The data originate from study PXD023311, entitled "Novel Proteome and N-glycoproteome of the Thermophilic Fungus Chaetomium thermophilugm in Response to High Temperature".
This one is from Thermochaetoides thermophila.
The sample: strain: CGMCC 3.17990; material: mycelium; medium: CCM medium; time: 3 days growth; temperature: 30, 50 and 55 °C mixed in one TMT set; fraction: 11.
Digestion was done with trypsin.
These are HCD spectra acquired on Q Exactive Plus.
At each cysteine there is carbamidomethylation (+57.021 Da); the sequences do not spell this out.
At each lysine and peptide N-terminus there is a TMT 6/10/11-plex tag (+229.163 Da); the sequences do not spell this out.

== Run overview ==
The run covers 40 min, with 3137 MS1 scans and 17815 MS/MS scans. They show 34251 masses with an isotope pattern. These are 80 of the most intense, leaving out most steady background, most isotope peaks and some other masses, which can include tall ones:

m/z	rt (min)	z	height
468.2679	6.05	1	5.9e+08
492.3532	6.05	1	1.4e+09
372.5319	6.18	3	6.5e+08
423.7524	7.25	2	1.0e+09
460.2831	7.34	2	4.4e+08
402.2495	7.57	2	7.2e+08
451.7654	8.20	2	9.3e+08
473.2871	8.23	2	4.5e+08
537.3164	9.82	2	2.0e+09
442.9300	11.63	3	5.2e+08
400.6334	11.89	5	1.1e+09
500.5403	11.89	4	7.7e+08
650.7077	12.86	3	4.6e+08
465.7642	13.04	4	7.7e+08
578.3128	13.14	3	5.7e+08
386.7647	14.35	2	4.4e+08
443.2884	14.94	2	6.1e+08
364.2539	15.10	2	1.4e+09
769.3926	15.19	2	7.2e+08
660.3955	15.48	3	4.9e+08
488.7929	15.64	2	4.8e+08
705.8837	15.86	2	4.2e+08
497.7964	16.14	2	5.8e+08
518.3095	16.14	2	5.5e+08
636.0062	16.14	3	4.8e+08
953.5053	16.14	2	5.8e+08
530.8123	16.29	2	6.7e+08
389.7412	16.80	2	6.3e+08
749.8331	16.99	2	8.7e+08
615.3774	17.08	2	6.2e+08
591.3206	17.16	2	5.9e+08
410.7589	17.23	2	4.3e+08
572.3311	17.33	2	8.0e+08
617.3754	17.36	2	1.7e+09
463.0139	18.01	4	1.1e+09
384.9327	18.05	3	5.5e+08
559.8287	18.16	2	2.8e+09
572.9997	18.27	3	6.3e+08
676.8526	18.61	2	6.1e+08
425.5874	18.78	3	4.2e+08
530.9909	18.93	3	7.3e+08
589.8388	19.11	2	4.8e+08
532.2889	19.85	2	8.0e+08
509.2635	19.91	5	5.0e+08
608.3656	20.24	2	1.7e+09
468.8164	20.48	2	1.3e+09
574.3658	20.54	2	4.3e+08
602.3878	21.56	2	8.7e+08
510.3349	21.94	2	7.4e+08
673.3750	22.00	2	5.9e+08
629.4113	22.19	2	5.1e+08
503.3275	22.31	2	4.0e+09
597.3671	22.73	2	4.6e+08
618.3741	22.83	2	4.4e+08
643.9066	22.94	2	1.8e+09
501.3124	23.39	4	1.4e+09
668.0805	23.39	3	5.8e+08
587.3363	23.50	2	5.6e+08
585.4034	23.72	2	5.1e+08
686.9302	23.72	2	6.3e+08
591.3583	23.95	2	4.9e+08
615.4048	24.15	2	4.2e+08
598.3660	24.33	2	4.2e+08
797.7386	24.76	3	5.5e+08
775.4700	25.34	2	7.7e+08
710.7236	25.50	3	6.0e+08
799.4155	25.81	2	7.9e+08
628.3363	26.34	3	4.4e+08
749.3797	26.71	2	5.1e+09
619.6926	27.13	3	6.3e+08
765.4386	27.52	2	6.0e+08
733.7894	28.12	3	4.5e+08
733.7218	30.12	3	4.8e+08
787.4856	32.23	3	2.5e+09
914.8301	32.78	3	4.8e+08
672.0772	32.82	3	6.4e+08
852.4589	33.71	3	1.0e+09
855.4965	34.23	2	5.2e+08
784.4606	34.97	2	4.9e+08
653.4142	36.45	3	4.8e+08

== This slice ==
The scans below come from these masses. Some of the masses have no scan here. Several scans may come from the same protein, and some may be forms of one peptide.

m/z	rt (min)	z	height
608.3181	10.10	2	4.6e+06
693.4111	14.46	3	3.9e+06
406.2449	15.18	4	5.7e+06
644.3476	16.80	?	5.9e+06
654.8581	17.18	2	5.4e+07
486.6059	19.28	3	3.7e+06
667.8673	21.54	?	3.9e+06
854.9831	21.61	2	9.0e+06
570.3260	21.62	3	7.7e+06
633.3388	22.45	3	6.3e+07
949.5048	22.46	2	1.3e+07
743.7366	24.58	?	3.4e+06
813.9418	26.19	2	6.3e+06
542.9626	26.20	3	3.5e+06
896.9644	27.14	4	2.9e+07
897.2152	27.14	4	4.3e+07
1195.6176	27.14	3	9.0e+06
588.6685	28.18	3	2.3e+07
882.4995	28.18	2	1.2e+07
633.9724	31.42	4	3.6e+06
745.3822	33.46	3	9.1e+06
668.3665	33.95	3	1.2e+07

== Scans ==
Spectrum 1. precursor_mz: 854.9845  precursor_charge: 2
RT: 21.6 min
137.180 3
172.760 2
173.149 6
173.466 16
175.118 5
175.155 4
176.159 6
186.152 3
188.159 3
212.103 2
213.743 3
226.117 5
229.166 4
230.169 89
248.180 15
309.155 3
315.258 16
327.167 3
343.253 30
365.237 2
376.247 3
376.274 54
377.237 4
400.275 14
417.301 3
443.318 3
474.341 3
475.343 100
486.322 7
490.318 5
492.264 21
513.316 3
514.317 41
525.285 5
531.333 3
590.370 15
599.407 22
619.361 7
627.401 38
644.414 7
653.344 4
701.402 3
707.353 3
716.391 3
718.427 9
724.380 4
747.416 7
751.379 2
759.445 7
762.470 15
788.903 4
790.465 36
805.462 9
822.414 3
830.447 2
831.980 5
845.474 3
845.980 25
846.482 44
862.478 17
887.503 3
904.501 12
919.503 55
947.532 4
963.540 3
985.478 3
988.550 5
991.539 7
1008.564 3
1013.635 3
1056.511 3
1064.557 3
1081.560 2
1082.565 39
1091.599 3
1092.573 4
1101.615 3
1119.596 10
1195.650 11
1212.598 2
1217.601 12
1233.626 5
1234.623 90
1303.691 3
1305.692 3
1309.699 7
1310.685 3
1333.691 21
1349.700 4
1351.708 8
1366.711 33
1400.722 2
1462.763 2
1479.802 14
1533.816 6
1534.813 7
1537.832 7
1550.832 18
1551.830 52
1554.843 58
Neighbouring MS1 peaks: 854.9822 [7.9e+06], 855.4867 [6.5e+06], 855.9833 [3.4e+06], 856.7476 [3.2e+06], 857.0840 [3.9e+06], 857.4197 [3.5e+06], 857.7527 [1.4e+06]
What it could be:
1. LGNLYGGSQDVK (prob. 0.99)
Ions assigned:
mz,ion
376.274,y1
475.343,y2
590.370,y3
718.427,y4
805.462,y5
862.478,y6
919.503,y7
1082.565,y8
1195.650,y9
1309.699,y10
1366.711,y11
343.253,b1
400.275,b2
514.317,b3
627.401,b4
790.465,b5
904.501,b7
991.539,b8
1119.596,b9
1234.623,b10
1333.691,b11
701.402,y4-NH3
1064.557,y8-H2O
1217.601,b10-NH3
315.258,a1
486.322,a3
599.407,a4
762.470,a5
963.540,a8
1091.599,a9
1305.692,a11
845.980,parent-H2O++
230.169,tag ion
846.482,parent-H2O++ 13C

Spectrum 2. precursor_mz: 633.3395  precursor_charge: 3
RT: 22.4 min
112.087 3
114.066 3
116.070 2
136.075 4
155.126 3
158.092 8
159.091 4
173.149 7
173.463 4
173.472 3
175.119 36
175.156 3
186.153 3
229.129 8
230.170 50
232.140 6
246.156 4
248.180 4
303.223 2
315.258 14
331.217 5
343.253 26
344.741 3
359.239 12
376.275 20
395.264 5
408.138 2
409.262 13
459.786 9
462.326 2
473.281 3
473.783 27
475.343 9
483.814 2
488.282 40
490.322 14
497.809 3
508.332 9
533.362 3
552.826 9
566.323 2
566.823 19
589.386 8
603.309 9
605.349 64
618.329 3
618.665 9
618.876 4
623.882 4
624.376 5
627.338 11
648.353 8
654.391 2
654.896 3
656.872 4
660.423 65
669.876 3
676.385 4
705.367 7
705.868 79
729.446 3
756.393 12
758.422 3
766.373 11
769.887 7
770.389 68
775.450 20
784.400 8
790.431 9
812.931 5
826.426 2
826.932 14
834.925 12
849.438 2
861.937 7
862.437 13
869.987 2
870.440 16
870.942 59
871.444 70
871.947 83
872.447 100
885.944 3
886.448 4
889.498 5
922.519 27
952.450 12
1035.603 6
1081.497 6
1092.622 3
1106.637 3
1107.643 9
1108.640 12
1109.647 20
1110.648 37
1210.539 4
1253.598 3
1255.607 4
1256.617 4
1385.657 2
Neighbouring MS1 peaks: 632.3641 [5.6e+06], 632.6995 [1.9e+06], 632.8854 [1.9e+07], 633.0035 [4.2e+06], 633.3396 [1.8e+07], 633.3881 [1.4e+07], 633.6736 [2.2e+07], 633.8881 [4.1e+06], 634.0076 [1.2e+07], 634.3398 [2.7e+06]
What it could be:
1. TKEEWYDEIAR (prob. 0.99)
Ions assigned:
mz,ion
175.119,y1
246.156,y2
359.239,y3
488.282,y4
603.309,y5
766.373,y6
952.450,y7
1081.497,y8
1210.539,y9
784.400,y10++
331.217,b1
344.741,b2++
409.262,b3++
473.783,b4++
566.823,b5++
648.353,b6++
705.868,b7++
770.389,b8++
826.932,b9++
158.092,y1-NH3
229.129,y2-NH3
303.223,a1
627.338,parent-H2O+++
408.138,internal YDE
112.087,imm(R-NH3)
136.075,imm(Y)
159.091,imm(W)
230.170,tag ion

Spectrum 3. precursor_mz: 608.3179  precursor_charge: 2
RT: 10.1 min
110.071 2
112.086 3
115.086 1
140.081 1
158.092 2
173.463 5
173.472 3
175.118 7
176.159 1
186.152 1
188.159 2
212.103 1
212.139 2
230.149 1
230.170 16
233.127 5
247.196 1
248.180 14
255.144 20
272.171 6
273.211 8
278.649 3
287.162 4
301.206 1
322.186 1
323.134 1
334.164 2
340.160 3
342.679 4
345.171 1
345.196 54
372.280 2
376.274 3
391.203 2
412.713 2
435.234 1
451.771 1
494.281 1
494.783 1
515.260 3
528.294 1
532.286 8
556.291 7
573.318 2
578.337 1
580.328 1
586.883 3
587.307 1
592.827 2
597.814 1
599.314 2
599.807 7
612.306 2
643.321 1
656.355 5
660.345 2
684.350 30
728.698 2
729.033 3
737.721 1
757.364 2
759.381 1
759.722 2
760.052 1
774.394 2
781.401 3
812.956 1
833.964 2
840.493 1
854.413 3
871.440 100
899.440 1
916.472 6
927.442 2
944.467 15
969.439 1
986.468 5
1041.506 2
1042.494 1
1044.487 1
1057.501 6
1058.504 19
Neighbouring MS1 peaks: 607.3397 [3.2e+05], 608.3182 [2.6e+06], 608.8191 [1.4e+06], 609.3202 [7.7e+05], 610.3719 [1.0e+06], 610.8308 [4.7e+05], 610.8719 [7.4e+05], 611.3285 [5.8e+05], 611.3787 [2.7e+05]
What it could be:
1. DPNQPYPR (prob. 0.99)
Ions assigned:
mz,ion
175.118,y1
272.171,y2
435.234,y3
532.286,y4
660.345,y5
774.394,y6
871.440,y7
345.196,b1
556.291,b3
684.350,b4
781.401,b5
944.467,b6
158.092,y1-NH3
255.144,y2-NH3
515.260,y4-NH3
643.321,y5-NH3
757.364,y6-NH3
854.413,y7-NH3
927.442,b6-NH3
528.294,a3
656.355,a4
916.472,a6
599.314,parent-H2O++
599.807,parent-NH3++
212.103,internal PN
340.160,internal PNQ
112.086,imm(R-NH3)
230.170,tag ion

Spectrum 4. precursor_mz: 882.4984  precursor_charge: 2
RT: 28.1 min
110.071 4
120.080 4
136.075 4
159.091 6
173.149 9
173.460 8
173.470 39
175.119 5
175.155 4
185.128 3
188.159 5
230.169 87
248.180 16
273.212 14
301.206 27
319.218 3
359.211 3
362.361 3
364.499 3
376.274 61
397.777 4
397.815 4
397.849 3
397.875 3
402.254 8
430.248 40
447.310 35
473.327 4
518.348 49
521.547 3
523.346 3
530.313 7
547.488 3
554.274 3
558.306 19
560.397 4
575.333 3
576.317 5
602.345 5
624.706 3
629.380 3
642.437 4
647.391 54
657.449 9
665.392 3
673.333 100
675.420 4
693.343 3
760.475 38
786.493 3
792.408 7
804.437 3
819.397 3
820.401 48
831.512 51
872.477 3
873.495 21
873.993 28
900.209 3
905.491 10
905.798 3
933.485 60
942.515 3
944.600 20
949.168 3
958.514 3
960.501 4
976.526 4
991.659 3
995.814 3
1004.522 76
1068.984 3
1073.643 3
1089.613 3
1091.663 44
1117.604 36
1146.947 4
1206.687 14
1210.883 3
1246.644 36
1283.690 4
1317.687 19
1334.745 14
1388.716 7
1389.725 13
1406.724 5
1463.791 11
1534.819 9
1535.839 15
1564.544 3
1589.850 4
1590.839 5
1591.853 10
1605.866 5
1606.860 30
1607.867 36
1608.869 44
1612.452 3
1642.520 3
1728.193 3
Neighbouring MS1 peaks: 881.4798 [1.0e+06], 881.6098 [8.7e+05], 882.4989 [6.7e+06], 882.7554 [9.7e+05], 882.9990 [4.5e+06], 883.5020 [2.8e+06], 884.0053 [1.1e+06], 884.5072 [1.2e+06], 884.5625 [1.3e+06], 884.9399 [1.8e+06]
What it could be:
1. AEQDFLAIEAAK (prob. 0.99)
Ions assigned:
mz,ion
376.274,y1
447.310,y2
518.348,y3
647.391,y4
760.475,y5
831.512,y6
944.600,y7
1091.663,y8
1206.687,y9
1334.745,y10
1463.791,y11
301.206,b1
430.248,b2
558.306,b3
673.333,b4
820.401,b5
933.485,b6
1004.522,b7
1117.604,b8
1246.644,b9
1317.687,b10
1388.716,b11
629.380,y4-H2O
1073.643,y8-H2O
273.212,a1
402.254,a2
530.313,a3
792.408,a5
905.491,a6
976.526,a7
1089.613,a8
873.495,parent-H2O++
873.993,parent-NH3++
185.128,internal LA
120.080,imm(F)
230.169,tag ion

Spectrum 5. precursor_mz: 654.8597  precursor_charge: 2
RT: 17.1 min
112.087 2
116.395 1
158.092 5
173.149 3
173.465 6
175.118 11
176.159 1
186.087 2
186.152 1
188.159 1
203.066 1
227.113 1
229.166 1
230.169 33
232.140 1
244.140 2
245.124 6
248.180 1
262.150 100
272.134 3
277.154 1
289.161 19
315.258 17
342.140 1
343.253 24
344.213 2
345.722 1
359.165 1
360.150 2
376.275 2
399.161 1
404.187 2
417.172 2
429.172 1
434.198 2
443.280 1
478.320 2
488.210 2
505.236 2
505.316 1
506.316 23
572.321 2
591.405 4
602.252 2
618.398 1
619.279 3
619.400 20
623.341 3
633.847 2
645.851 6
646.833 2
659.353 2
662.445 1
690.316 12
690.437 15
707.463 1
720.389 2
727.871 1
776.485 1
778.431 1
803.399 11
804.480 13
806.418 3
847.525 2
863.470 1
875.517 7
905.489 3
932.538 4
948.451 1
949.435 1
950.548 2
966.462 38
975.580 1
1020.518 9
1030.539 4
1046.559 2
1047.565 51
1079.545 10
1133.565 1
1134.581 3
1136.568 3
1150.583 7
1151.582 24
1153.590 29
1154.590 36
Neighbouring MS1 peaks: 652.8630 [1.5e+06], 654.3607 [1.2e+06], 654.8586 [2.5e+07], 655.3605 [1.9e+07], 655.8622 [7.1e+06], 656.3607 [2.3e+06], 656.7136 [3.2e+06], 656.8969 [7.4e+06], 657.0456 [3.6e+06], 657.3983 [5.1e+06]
What it could be:
1. IYIANAGDSR (prob. 0.99)
Ions assigned:
mz,ion
175.118,y1
262.150,y2
434.198,y4
505.236,y5
619.279,y6
690.316,y7
803.399,y8
966.462,y9
343.253,b1
506.316,b2
619.400,b3
690.437,b4
804.480,b5
875.517,b6
932.538,b7
1047.565,b8
158.092,y1-NH3
244.140,y2-H2O
245.124,y2-NH3
359.165,y3-H2O
360.150,y3-NH3
417.172,y4-NH3
488.210,y5-NH3
602.252,y6-NH3
948.451,y9-H2O
949.435,y9-NH3
1030.539,b8-NH3
315.258,a1
478.320,a2
591.405,a3
662.445,a4
776.485,a5
847.525,a6
645.851,parent-H2O++
186.087,internal AN
203.066,internal DS
277.154,internal YI
112.087,imm(R-NH3)
230.169,tag ion

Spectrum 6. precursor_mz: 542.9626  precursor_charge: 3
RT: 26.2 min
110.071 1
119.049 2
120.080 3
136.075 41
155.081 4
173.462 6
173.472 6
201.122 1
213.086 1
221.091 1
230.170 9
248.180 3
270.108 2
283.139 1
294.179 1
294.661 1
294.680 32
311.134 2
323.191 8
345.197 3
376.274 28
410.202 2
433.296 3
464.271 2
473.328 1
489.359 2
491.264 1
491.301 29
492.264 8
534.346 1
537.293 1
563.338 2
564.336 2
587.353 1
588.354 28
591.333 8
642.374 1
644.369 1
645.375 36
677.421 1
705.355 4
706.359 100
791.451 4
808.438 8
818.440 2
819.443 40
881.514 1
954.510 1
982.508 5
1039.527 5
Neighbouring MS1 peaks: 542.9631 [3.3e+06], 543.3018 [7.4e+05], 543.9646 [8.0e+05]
What it could be:
1. DFVDIYGPDK (prob. 0.99)
Ions assigned:
mz,ion
376.274,y1
491.301,y2
588.354,y3
294.680,y3++
645.375,y4
323.191,y4++
808.438,y5
345.197,b1
492.264,b2
591.333,b3
706.359,b4
819.443,b5
982.508,b6
1039.527,b7
464.271,a2
563.338,a3
791.451,a5
954.510,a6
537.293,parent-NH3+++
155.081,internal GP
213.086,internal PD
221.091,internal YG
270.108,internal GPD
120.080,imm(F)
136.075,imm(Y)
230.170,tag ion

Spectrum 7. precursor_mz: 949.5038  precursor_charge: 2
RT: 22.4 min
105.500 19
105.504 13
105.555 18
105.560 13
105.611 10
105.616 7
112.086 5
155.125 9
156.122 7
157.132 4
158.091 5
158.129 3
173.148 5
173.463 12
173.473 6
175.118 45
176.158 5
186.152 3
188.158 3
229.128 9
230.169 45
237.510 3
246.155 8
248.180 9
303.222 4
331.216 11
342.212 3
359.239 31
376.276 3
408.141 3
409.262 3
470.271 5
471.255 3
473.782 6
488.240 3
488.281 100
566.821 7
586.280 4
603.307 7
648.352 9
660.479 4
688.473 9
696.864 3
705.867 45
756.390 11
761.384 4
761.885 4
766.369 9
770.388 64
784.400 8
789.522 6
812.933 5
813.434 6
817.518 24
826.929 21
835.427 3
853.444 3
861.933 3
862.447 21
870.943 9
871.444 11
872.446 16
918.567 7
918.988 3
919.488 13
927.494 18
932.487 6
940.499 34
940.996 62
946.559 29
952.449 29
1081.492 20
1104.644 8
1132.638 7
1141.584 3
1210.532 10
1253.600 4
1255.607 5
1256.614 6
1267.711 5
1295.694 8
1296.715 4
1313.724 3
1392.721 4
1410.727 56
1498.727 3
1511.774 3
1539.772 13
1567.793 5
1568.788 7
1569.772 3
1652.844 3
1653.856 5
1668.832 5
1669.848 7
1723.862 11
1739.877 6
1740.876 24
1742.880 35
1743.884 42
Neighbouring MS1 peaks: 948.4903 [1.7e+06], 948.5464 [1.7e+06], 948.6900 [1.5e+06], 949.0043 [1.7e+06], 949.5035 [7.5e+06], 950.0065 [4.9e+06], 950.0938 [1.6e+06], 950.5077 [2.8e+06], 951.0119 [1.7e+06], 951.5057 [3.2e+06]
The same neutral mass as scan 2, in a different charge state and at about the same time. Shared peaks include that scan's y3, y4, y5, y6, y7, y8, y9 and y10++.
What it could be:
1. TKEEWYDEIAR (prob. 0.99)
Ions assigned:
mz,ion
175.118,y1
246.155,y2
359.239,y3
488.281,y4
603.307,y5
766.369,y6
952.449,y7
1081.492,y8
1210.532,y9
1567.793,y10
784.400,y10++
331.216,b1
688.473,b2
817.518,b3
946.559,b4
1132.638,b5
566.821,b5++
1295.694,b6
648.352,b6++
1410.727,b7
705.867,b7++
1539.772,b8
770.388,b8++
1652.844,b9
826.929,b9++
862.447,b10++
158.091,y1-NH3
229.128,y2-NH3
342.212,y3-NH3
470.271,y4-H2O
471.255,y4-NH3
586.280,y5-NH3
1392.721,b7-H2O
696.864,b7-H2O++
761.384,b8-H2O++
853.444,b10-H2O++
303.222,a1
660.479,a2
789.522,a3
918.567,a4
1104.644,a5
1267.711,a6
1511.774,a8
940.499,parent-H2O++
940.996,parent-NH3++
408.141,internal YDE
112.086,imm(R-NH3)
230.169,tag ion
761.885,b8-H2O++ 13C
1568.788,y10 13C
1653.856,b9 13C

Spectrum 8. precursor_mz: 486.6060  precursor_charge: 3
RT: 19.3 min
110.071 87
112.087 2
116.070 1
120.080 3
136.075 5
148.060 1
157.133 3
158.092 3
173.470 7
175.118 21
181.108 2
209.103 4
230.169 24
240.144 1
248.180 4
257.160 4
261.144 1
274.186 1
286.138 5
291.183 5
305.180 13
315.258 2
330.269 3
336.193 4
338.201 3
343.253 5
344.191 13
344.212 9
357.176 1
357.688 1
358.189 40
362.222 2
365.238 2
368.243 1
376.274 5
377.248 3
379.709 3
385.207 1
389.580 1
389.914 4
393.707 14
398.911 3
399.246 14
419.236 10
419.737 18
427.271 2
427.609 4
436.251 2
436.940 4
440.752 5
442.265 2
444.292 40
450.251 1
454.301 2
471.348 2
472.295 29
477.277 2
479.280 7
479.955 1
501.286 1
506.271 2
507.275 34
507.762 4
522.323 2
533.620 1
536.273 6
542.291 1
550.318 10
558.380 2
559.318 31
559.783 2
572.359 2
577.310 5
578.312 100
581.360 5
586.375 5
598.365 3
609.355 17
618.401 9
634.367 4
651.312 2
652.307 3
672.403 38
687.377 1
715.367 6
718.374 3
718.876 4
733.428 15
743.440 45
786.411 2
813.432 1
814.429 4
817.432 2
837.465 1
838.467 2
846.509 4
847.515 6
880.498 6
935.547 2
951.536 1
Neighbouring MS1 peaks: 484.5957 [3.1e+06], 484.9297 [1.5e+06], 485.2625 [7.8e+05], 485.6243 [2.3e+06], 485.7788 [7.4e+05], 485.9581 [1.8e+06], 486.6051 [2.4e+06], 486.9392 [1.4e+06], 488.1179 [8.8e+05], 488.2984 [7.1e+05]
What it could be:
1. NYAHAIDGLVR (prob. 0.99)
Ions assigned:
mz,ion
175.118,y1
274.186,y2
444.292,y4
559.318,y5
672.403,y6
743.440,y7
880.498,y8
440.752,y8++
951.536,y9
344.212,b1
507.275,b2
578.312,b3
715.367,b4
358.189,b4++
786.411,b5
393.707,b5++
450.251,b6++
507.762,b7++
536.273,b8++
158.092,y1-NH3
257.160,y2-NH3
542.291,y5-NH3
479.280,a2
550.318,a3
687.377,a4
181.108,internal AH-CO
209.103,internal AH
286.138,internal IDG
357.176,internal AIDG
385.207,internal DGLV
110.071,imm(H)
112.087,imm(R-NH3)
136.075,imm(Y)
230.169,tag ion
Probably mixed in: LEHLDKLE, charge 3, m/z 485.62; its peaks: y1 148.060, y2 261.144, b2 472.295, b3 609.355, y3 618.401, y4 733.428, b5 837.465, y5 846.509

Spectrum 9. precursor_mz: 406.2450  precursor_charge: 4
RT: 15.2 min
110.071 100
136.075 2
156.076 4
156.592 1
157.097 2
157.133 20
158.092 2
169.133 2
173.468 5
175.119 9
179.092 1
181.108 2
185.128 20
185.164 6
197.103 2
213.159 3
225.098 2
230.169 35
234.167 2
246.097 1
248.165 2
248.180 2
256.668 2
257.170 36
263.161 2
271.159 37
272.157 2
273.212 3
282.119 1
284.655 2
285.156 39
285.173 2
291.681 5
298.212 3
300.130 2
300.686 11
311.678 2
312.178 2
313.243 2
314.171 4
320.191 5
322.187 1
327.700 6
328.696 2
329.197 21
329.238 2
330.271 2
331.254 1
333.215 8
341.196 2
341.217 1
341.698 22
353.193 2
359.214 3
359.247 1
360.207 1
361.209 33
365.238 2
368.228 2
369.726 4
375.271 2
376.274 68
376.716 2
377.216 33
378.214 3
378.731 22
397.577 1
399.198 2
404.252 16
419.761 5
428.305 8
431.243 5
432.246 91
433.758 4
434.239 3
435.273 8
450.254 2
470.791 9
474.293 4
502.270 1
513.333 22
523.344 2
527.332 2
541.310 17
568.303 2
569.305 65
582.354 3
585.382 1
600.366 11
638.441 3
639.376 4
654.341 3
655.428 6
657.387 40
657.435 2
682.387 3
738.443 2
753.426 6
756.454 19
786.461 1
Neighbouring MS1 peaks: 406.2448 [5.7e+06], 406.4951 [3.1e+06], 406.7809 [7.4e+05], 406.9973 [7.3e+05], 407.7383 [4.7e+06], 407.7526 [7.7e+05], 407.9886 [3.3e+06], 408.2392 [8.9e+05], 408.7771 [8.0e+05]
What it could be:
1. MAHLAIVGSHK (prob. 0.99)
Ions assigned:
mz,ion
376.274,y1
513.333,y2
257.170,y2++
600.366,y3
300.686,y3++
657.387,y4
329.197,y4++
756.454,y5
378.731,y5++
435.273,y6++
470.791,y7++
527.332,y8++
397.577,y9+++
361.209,b1
432.246,b2
569.305,b3
285.156,b3++
682.387,b4
341.698,b4++
753.426,b5
377.216,b5++
433.758,b6++
359.247,y1-NH3
582.354,y3-H2O
291.681,y3-H2O++
639.376,y4-H2O
320.191,y4-H2O++
738.443,y5-H2O
369.726,y5-H2O++
333.215,a1
404.252,a2
541.310,a3
157.097,internal VG
157.133,internal LA-CO
185.128,internal LA
185.164,internal IV-CO
197.103,internal SH-CO
213.159,internal IV
225.098,internal SH
282.119,internal GSH
298.212,internal LAI
322.187,internal AHL
341.217,internal AIVG
110.071,imm(H)
230.169,tag ion

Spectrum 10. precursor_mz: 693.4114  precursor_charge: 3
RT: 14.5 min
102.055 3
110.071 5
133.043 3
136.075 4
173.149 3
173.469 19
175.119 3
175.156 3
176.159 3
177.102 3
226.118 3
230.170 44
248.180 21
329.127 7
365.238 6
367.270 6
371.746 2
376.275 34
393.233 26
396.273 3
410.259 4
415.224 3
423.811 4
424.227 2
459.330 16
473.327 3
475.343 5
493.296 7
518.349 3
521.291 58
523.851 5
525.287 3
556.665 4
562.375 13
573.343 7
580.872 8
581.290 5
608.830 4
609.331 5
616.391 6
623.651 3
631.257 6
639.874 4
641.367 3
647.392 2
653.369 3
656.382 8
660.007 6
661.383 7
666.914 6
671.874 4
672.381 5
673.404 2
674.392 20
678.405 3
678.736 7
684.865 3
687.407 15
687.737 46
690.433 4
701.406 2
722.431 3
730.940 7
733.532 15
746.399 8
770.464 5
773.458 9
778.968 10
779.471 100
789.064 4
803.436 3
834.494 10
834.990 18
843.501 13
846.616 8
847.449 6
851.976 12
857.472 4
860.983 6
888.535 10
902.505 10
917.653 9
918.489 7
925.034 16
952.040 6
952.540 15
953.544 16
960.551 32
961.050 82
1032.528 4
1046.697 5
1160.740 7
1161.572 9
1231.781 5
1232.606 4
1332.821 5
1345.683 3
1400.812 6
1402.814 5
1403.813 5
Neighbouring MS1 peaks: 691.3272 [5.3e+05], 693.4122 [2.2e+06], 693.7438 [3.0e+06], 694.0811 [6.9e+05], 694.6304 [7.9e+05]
What it could be:
1. YQPQTANEAIKK (prob. 0.99)
Ions assigned:
mz,ion
376.275,y1
733.532,y2
367.270,y2++
846.616,y3
423.811,y3++
917.653,y4
459.330,y4++
1046.697,y5
523.851,y5++
1160.740,y6
580.872,y6++
1231.781,y7
616.391,y7++
1332.821,y8
666.914,y8++
730.940,y9++
779.471,y10++
843.501,y11++
393.233,b1
521.291,b2
746.399,b4
847.449,b5
918.489,b6
1032.528,b7
1161.572,b8
1232.606,b9
1345.683,b10
851.976,b11++
722.431,y9-NH3++
770.464,y10-H2O++
834.494,y11-H2O++
834.990,y11-NH3++
365.238,a1
493.296,a2
687.407,parent-H2O+++
687.737,parent-NH3+++
226.118,internal QP
102.055,imm(E)
136.075,imm(Y)
230.170,tag ion

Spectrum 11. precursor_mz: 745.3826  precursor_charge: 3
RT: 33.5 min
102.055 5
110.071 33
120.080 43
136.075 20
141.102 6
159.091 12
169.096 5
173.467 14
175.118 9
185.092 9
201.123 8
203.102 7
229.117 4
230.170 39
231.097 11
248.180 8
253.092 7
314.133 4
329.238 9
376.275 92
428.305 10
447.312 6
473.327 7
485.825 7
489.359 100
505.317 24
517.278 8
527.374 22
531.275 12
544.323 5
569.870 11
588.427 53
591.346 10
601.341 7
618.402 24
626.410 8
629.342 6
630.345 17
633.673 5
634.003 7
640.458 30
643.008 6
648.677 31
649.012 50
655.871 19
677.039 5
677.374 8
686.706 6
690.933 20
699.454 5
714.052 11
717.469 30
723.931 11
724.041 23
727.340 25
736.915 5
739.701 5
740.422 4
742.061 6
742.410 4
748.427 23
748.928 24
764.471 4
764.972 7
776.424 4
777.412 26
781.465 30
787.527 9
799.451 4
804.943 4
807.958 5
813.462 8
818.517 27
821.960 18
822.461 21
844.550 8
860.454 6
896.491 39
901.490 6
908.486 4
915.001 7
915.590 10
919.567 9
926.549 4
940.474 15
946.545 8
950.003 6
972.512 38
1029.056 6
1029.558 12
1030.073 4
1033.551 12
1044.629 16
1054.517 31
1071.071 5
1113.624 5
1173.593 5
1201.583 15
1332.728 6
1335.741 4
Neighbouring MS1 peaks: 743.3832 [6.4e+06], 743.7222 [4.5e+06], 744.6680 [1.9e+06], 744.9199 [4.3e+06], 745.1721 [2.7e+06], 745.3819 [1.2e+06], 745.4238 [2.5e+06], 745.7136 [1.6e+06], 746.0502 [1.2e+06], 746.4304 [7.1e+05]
What it could be:
1. WDVFYNFHDYLEK (prob. 0.99)
Ions assigned:
mz,ion
376.275,y1
505.317,y2
618.402,y3
781.465,y4
896.491,y5
1033.551,y6
517.278,y6++
531.275,b2
630.345,b3
777.412,b4
940.474,b5
1054.517,b6
1201.583,b7
727.340,b9++
1173.593,a7
739.701,parent-NH3+++
102.055,imm(E)
110.071,imm(H)
120.080,imm(F)
136.075,imm(Y)
159.091,imm(W)
230.170,tag ion

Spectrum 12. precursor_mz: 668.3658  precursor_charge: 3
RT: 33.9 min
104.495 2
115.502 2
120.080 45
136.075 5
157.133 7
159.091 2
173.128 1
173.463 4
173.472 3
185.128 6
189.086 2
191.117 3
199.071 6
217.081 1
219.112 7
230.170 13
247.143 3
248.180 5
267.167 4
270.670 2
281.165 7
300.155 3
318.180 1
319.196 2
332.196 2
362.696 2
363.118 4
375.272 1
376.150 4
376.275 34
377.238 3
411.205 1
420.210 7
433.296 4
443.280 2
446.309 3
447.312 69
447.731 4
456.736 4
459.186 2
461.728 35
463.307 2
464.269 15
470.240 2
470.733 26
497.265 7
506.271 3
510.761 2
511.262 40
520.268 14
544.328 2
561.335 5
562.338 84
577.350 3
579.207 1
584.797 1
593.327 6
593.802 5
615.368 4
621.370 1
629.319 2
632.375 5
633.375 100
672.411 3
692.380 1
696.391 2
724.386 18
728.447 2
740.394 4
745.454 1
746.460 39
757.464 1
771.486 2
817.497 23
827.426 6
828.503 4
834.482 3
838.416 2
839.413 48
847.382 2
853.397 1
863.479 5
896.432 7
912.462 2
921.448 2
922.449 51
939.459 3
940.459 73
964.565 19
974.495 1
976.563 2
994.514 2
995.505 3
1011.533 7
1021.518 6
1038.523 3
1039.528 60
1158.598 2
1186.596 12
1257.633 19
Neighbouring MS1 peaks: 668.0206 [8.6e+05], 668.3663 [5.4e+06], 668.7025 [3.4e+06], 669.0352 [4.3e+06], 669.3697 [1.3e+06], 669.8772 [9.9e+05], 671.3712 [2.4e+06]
What it could be:
1. FSPYDTVFAIADAK (prob. 0.99)
Ions assigned:
mz,ion
376.275,y1
447.312,y2
562.338,y3
633.375,y4
746.460,y5
817.497,y6
964.565,y7
377.238,b1
464.269,b2
724.386,b4
839.413,b5
940.459,b6
1039.528,b7
1186.596,b8
1257.633,b9
544.328,y3-H2O
615.368,y4-H2O
728.447,y5-H2O
922.449,b6-H2O
1021.518,b7-H2O
696.391,a4
912.462,a6
1011.533,a7
1158.598,a8
157.133,internal AI-CO
185.128,internal AI
189.086,internal DT-CO
191.117,internal FA-CO
199.071,internal DT-H2O
217.081,internal DT
219.112,internal FA
247.143,internal VF
300.155,internal IAD
318.180,internal VFA
332.196,internal FAI
376.150,internal PYD
120.080,imm(F)
136.075,imm(Y)
230.170,tag ion

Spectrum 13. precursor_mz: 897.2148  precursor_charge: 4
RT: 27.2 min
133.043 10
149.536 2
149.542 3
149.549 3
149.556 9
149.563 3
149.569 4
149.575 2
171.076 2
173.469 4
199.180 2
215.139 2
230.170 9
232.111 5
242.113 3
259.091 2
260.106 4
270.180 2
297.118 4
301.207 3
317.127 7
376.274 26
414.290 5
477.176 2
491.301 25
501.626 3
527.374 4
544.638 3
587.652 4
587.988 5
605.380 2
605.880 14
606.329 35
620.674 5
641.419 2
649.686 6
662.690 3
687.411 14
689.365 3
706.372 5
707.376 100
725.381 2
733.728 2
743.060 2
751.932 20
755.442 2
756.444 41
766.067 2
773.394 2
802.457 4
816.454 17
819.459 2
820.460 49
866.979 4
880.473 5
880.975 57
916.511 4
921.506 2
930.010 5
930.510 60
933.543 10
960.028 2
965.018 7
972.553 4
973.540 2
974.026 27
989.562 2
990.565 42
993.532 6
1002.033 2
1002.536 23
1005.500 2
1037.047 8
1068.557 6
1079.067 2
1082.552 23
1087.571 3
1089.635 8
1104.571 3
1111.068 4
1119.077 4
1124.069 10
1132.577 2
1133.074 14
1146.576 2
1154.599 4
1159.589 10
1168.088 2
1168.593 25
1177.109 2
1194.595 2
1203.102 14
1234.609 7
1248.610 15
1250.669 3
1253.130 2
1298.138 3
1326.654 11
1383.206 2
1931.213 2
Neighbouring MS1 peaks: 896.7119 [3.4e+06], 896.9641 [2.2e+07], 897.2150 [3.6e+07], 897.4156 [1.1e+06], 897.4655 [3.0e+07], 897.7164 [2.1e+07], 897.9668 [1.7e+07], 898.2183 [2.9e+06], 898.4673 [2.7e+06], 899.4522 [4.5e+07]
What it could be:
1. AILNDPKYEEEVSGCTACVGLITDDK picked at isotope +1 (prob. 0.99)
Ions assigned:
mz,ion
376.274,y1
491.301,y2
606.329,y3
707.376,y4
820.460,y5
933.543,y6
990.565,y7
1089.635,y8
301.207,b1
414.290,b2
527.374,b3
641.419,b4
756.444,b5
605.880,b7++
687.411,b8++
751.932,b9++
816.454,b10++
880.975,b11++
930.510,b12++
974.026,b13++
1002.536,b14++
1082.552,b15++
1133.074,b16++
1168.593,b17++
1248.610,b18++
1298.138,b19++
1326.654,b20++
1383.206,b21++
689.365,y4-H2O
802.457,y5-H2O
916.511,y6-NH3
972.553,y7-H2O
973.540,y7-NH3
921.506,b12-H2O++
965.018,b13-H2O++
993.532,b14-H2O++
1124.069,b16-H2O++
1159.589,b17-H2O++
215.139,internal IT
232.111,internal CV-CO
259.091,internal EE
260.106,internal CV
270.180,internal VGL
317.127,internal CVG
1005.500,internal PKYEEE
133.043,imm(C(cam))
230.170,tag ion

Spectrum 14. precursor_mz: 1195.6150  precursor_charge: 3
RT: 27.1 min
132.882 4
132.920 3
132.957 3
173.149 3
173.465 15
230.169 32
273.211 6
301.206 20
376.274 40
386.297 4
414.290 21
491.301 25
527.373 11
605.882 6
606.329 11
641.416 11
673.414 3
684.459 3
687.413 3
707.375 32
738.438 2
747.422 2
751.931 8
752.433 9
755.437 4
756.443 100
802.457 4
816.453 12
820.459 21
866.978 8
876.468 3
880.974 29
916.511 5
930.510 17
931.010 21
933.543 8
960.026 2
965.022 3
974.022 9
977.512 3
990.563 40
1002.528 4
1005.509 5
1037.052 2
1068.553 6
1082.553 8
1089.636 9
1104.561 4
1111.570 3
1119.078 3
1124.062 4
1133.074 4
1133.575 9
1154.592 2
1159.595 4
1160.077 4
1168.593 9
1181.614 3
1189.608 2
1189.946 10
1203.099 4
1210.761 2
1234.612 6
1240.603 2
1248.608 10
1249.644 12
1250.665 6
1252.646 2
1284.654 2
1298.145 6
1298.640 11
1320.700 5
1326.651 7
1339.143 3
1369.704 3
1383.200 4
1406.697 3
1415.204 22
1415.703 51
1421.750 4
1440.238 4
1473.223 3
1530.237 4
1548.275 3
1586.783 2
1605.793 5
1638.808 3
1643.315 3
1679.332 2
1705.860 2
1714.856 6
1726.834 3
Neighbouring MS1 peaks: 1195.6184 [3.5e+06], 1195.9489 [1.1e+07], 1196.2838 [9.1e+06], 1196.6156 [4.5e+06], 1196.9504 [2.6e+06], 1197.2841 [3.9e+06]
What it could be:
1. AILNDPKYEEEVSGCTACVGLITDDK (prob. 0.99)
Ions assigned:
mz,ion
376.274,y1
491.301,y2
606.329,y3
707.375,y4
820.459,y5
933.543,y6
990.563,y7
1089.636,y8
1320.700,y10
1421.750,y11
1638.808,y13
1415.204,y21++
301.206,b1
414.290,b2
527.373,b3
641.416,b4
756.443,b5
1210.761,b7
605.882,b7++
687.413,b8++
751.931,b9++
816.453,b10++
880.974,b11++
930.510,b12++
974.022,b13++
1002.528,b14++
1082.553,b15++
1133.074,b16++
1168.593,b17++
1248.608,b18++
1298.145,b19++
1326.651,b20++
1383.200,b21++
802.457,y5-H2O
916.511,y6-NH3
1406.697,y21-NH3++
738.438,b5-H2O
965.022,b13-H2O++
1124.062,b16-H2O++
1159.595,b17-H2O++
1160.077,b17-NH3++
273.211,a1
386.297,a2
1189.608,parent-H2O+++
1189.946,parent-NH3+++
747.422,internal PKYE
876.468,internal PKYEE
1005.509,internal PKYEEE
230.169,tag ion
752.433,b9++ 13C
931.010,b12++ 13C
1133.575,b16++ 13C
1298.640,b19++ 13C
1415.703,y21++ 13C

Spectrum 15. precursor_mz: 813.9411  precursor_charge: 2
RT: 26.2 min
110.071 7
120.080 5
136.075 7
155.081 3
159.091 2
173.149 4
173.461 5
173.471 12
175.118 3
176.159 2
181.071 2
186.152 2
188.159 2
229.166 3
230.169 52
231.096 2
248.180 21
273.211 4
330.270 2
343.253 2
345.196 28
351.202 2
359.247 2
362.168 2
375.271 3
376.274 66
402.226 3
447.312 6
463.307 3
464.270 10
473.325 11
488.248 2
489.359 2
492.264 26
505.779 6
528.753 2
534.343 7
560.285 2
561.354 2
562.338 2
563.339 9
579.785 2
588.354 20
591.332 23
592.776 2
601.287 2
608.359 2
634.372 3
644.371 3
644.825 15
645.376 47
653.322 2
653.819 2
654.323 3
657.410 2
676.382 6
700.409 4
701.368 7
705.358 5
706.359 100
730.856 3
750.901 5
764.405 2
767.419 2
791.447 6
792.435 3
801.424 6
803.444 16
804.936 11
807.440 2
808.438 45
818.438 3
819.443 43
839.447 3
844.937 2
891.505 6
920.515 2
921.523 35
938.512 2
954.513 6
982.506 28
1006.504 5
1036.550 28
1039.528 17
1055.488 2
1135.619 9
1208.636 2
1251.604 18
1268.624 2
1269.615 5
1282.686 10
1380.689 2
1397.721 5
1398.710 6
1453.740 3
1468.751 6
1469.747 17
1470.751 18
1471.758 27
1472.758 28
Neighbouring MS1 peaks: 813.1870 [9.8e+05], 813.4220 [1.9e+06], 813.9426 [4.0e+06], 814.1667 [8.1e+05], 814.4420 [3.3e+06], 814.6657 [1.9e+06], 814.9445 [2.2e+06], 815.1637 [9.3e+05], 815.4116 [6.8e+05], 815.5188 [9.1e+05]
The same neutral mass as scan 6, at another charge and at about the same time. The peaks in common include that scan's b4, b5, b6, b7, y1, y3, y4 and y5.
What it could be:
1. DFVDIYGPDK (prob. 0.99)
Ions assigned:
mz,ion
376.274,y1
588.354,y3
645.376,y4
808.438,y5
921.523,y6
1036.550,y7
1135.619,y8
1282.686,y9
345.196,b1
492.264,b2
591.332,b3
706.359,b4
819.443,b5
982.506,b6
1039.528,b7
1251.604,b9
359.247,y1-NH3
464.270,a2
563.339,a3
791.447,a5
954.513,a6
804.936,parent-H2O++
155.081,internal GP
362.168,internal FVD
120.080,imm(F)
136.075,imm(Y)
230.169,tag ion

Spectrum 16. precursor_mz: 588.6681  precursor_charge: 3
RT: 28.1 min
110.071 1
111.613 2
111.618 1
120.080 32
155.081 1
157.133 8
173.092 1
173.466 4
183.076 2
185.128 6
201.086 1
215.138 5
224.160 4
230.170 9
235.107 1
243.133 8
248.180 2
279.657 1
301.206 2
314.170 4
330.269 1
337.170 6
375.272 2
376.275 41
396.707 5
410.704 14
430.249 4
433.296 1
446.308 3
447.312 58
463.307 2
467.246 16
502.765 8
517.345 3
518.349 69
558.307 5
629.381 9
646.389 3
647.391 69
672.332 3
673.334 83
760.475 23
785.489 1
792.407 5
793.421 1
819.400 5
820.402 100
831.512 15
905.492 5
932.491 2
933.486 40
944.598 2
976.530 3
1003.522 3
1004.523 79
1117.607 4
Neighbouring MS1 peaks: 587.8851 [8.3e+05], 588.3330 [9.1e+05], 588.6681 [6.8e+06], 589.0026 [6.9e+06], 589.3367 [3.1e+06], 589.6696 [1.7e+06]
Same neutral mass as scan 4, in a different charge state and at about the same time. Shared peaks include scan 4's b8, y1, y2, y3, y4, y5, y6 and y7.
What it could be:
1. AEQDFLAIEAAK (prob. 0.99)
Ions assigned:
mz,ion
376.275,y1
447.312,y2
224.160,y2++
518.349,y3
647.391,y4
760.475,y5
831.512,y6
944.598,y7
301.206,b1
430.249,b2
558.307,b3
673.334,b4
820.402,b5
933.486,b6
1004.523,b7
1117.607,b8
629.381,y4-H2O
792.407,a5
905.492,a6
976.530,a7
157.133,internal LA-CO
173.092,internal EA-CO
183.076,internal EA-H2O
185.128,internal LA
201.086,internal EA
215.138,internal IE-CO
243.133,internal IE
314.170,internal AIE
120.080,imm(F)
230.170,tag ion

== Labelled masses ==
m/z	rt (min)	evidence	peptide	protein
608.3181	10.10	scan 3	DPNQPYPR	GPI-anchored cell surface glycoprotein (G0S6L4)
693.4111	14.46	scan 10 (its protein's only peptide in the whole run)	YQPQTANEAIKK	C2H2-type domain-containing protein (G0SBK5) (rests on one peptide)
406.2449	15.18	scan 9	MAHLAIVGSHK	Alpha-1,4 glucan phosphorylase (G0S3W5)
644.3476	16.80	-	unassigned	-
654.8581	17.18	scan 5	IYIANAGDSR	Protein phosphatase 2C homolog 2 (G0SD91)
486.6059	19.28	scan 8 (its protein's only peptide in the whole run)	NYAHAIDGLVR	Putative mitochondrial dicarboxylate protein (G0S255) (rests on one peptide)
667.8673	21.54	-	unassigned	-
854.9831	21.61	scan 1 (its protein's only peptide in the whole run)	LGNLYGGSQDVK	cAMP-dependent protein kinase (G0S518) (rests on one peptide)
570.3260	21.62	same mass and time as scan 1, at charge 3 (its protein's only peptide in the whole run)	LGNLYGGSQDVK	cAMP-dependent protein kinase (G0S518) (rests on one peptide)
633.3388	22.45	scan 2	TKEEWYDEIAR	Protein phosphatase 2C homolog 2 (G0SD91)
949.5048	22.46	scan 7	TKEEWYDEIAR	Protein phosphatase 2C homolog 2 (G0SD91)
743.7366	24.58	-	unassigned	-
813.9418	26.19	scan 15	DFVDIYGPDK	Alpha-1,4 glucan phosphorylase (G0S3W5)
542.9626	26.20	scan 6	DFVDIYGPDK	Alpha-1,4 glucan phosphorylase (G0S3W5)
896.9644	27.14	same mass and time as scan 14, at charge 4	AILNDPKYEEEVSGCTACVGLITDDK	Protein phosphatase 2C homolog 2 (G0SD91)
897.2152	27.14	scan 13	AILNDPKYEEEVSGCTACVGLITDDK picked at isotope +1	Protein phosphatase 2C homolog 2 (G0SD91)
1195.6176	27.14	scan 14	AILNDPKYEEEVSGCTACVGLITDDK	Protein phosphatase 2C homolog 2 (G0SD91)
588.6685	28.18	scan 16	AEQDFLAIEAAK	Peptidase M20 dimerisation domain-containing protein (G0S4V5)
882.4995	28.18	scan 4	AEQDFLAIEAAK	Peptidase M20 dimerisation domain-containing protein (G0S4V5)
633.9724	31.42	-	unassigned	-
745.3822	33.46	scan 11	WDVFYNFHDYLEK	Peptidase M20 dimerisation domain-containing protein (G0S4V5)
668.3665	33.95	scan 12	FSPYDTVFAIADAK	GPI-anchored cell surface glycoprotein (G0S6L4)

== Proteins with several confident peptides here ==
- Scans 2, 5, 7, 13 and 14: 3 peptides of Protein phosphatase 2C homolog 2 (CTHT_0050940, G0SD91, Chaetomium thermophilum). These scans cover residues 112-147 and 300-310 of its 437 residues.
- Scans 3 and 12: 2 peptides of GPI-anchored cell surface glycoprotein (CTHT_0026630, G0S6L4, Chaetomium thermophilum). These scans cover residues 94-107 and 901-908 of its 1259 residues.
- Scans 4, 11 and 16: 2 peptides of Peptidase M20 dimerisation domain-containing protein (CTHT_0031810, G0S4V5, Chaetomium thermophilum). These scans cover residues 130-142 and 387-398 of its 589 residues.
- Scans 6, 9 and 15: 2 peptides of Alpha-1,4 glucan phosphorylase (CTHT_0039120, G0S3W5, Chaetomium thermophilum). These scans cover residues 489-499 and 518-527 of its 885 residues.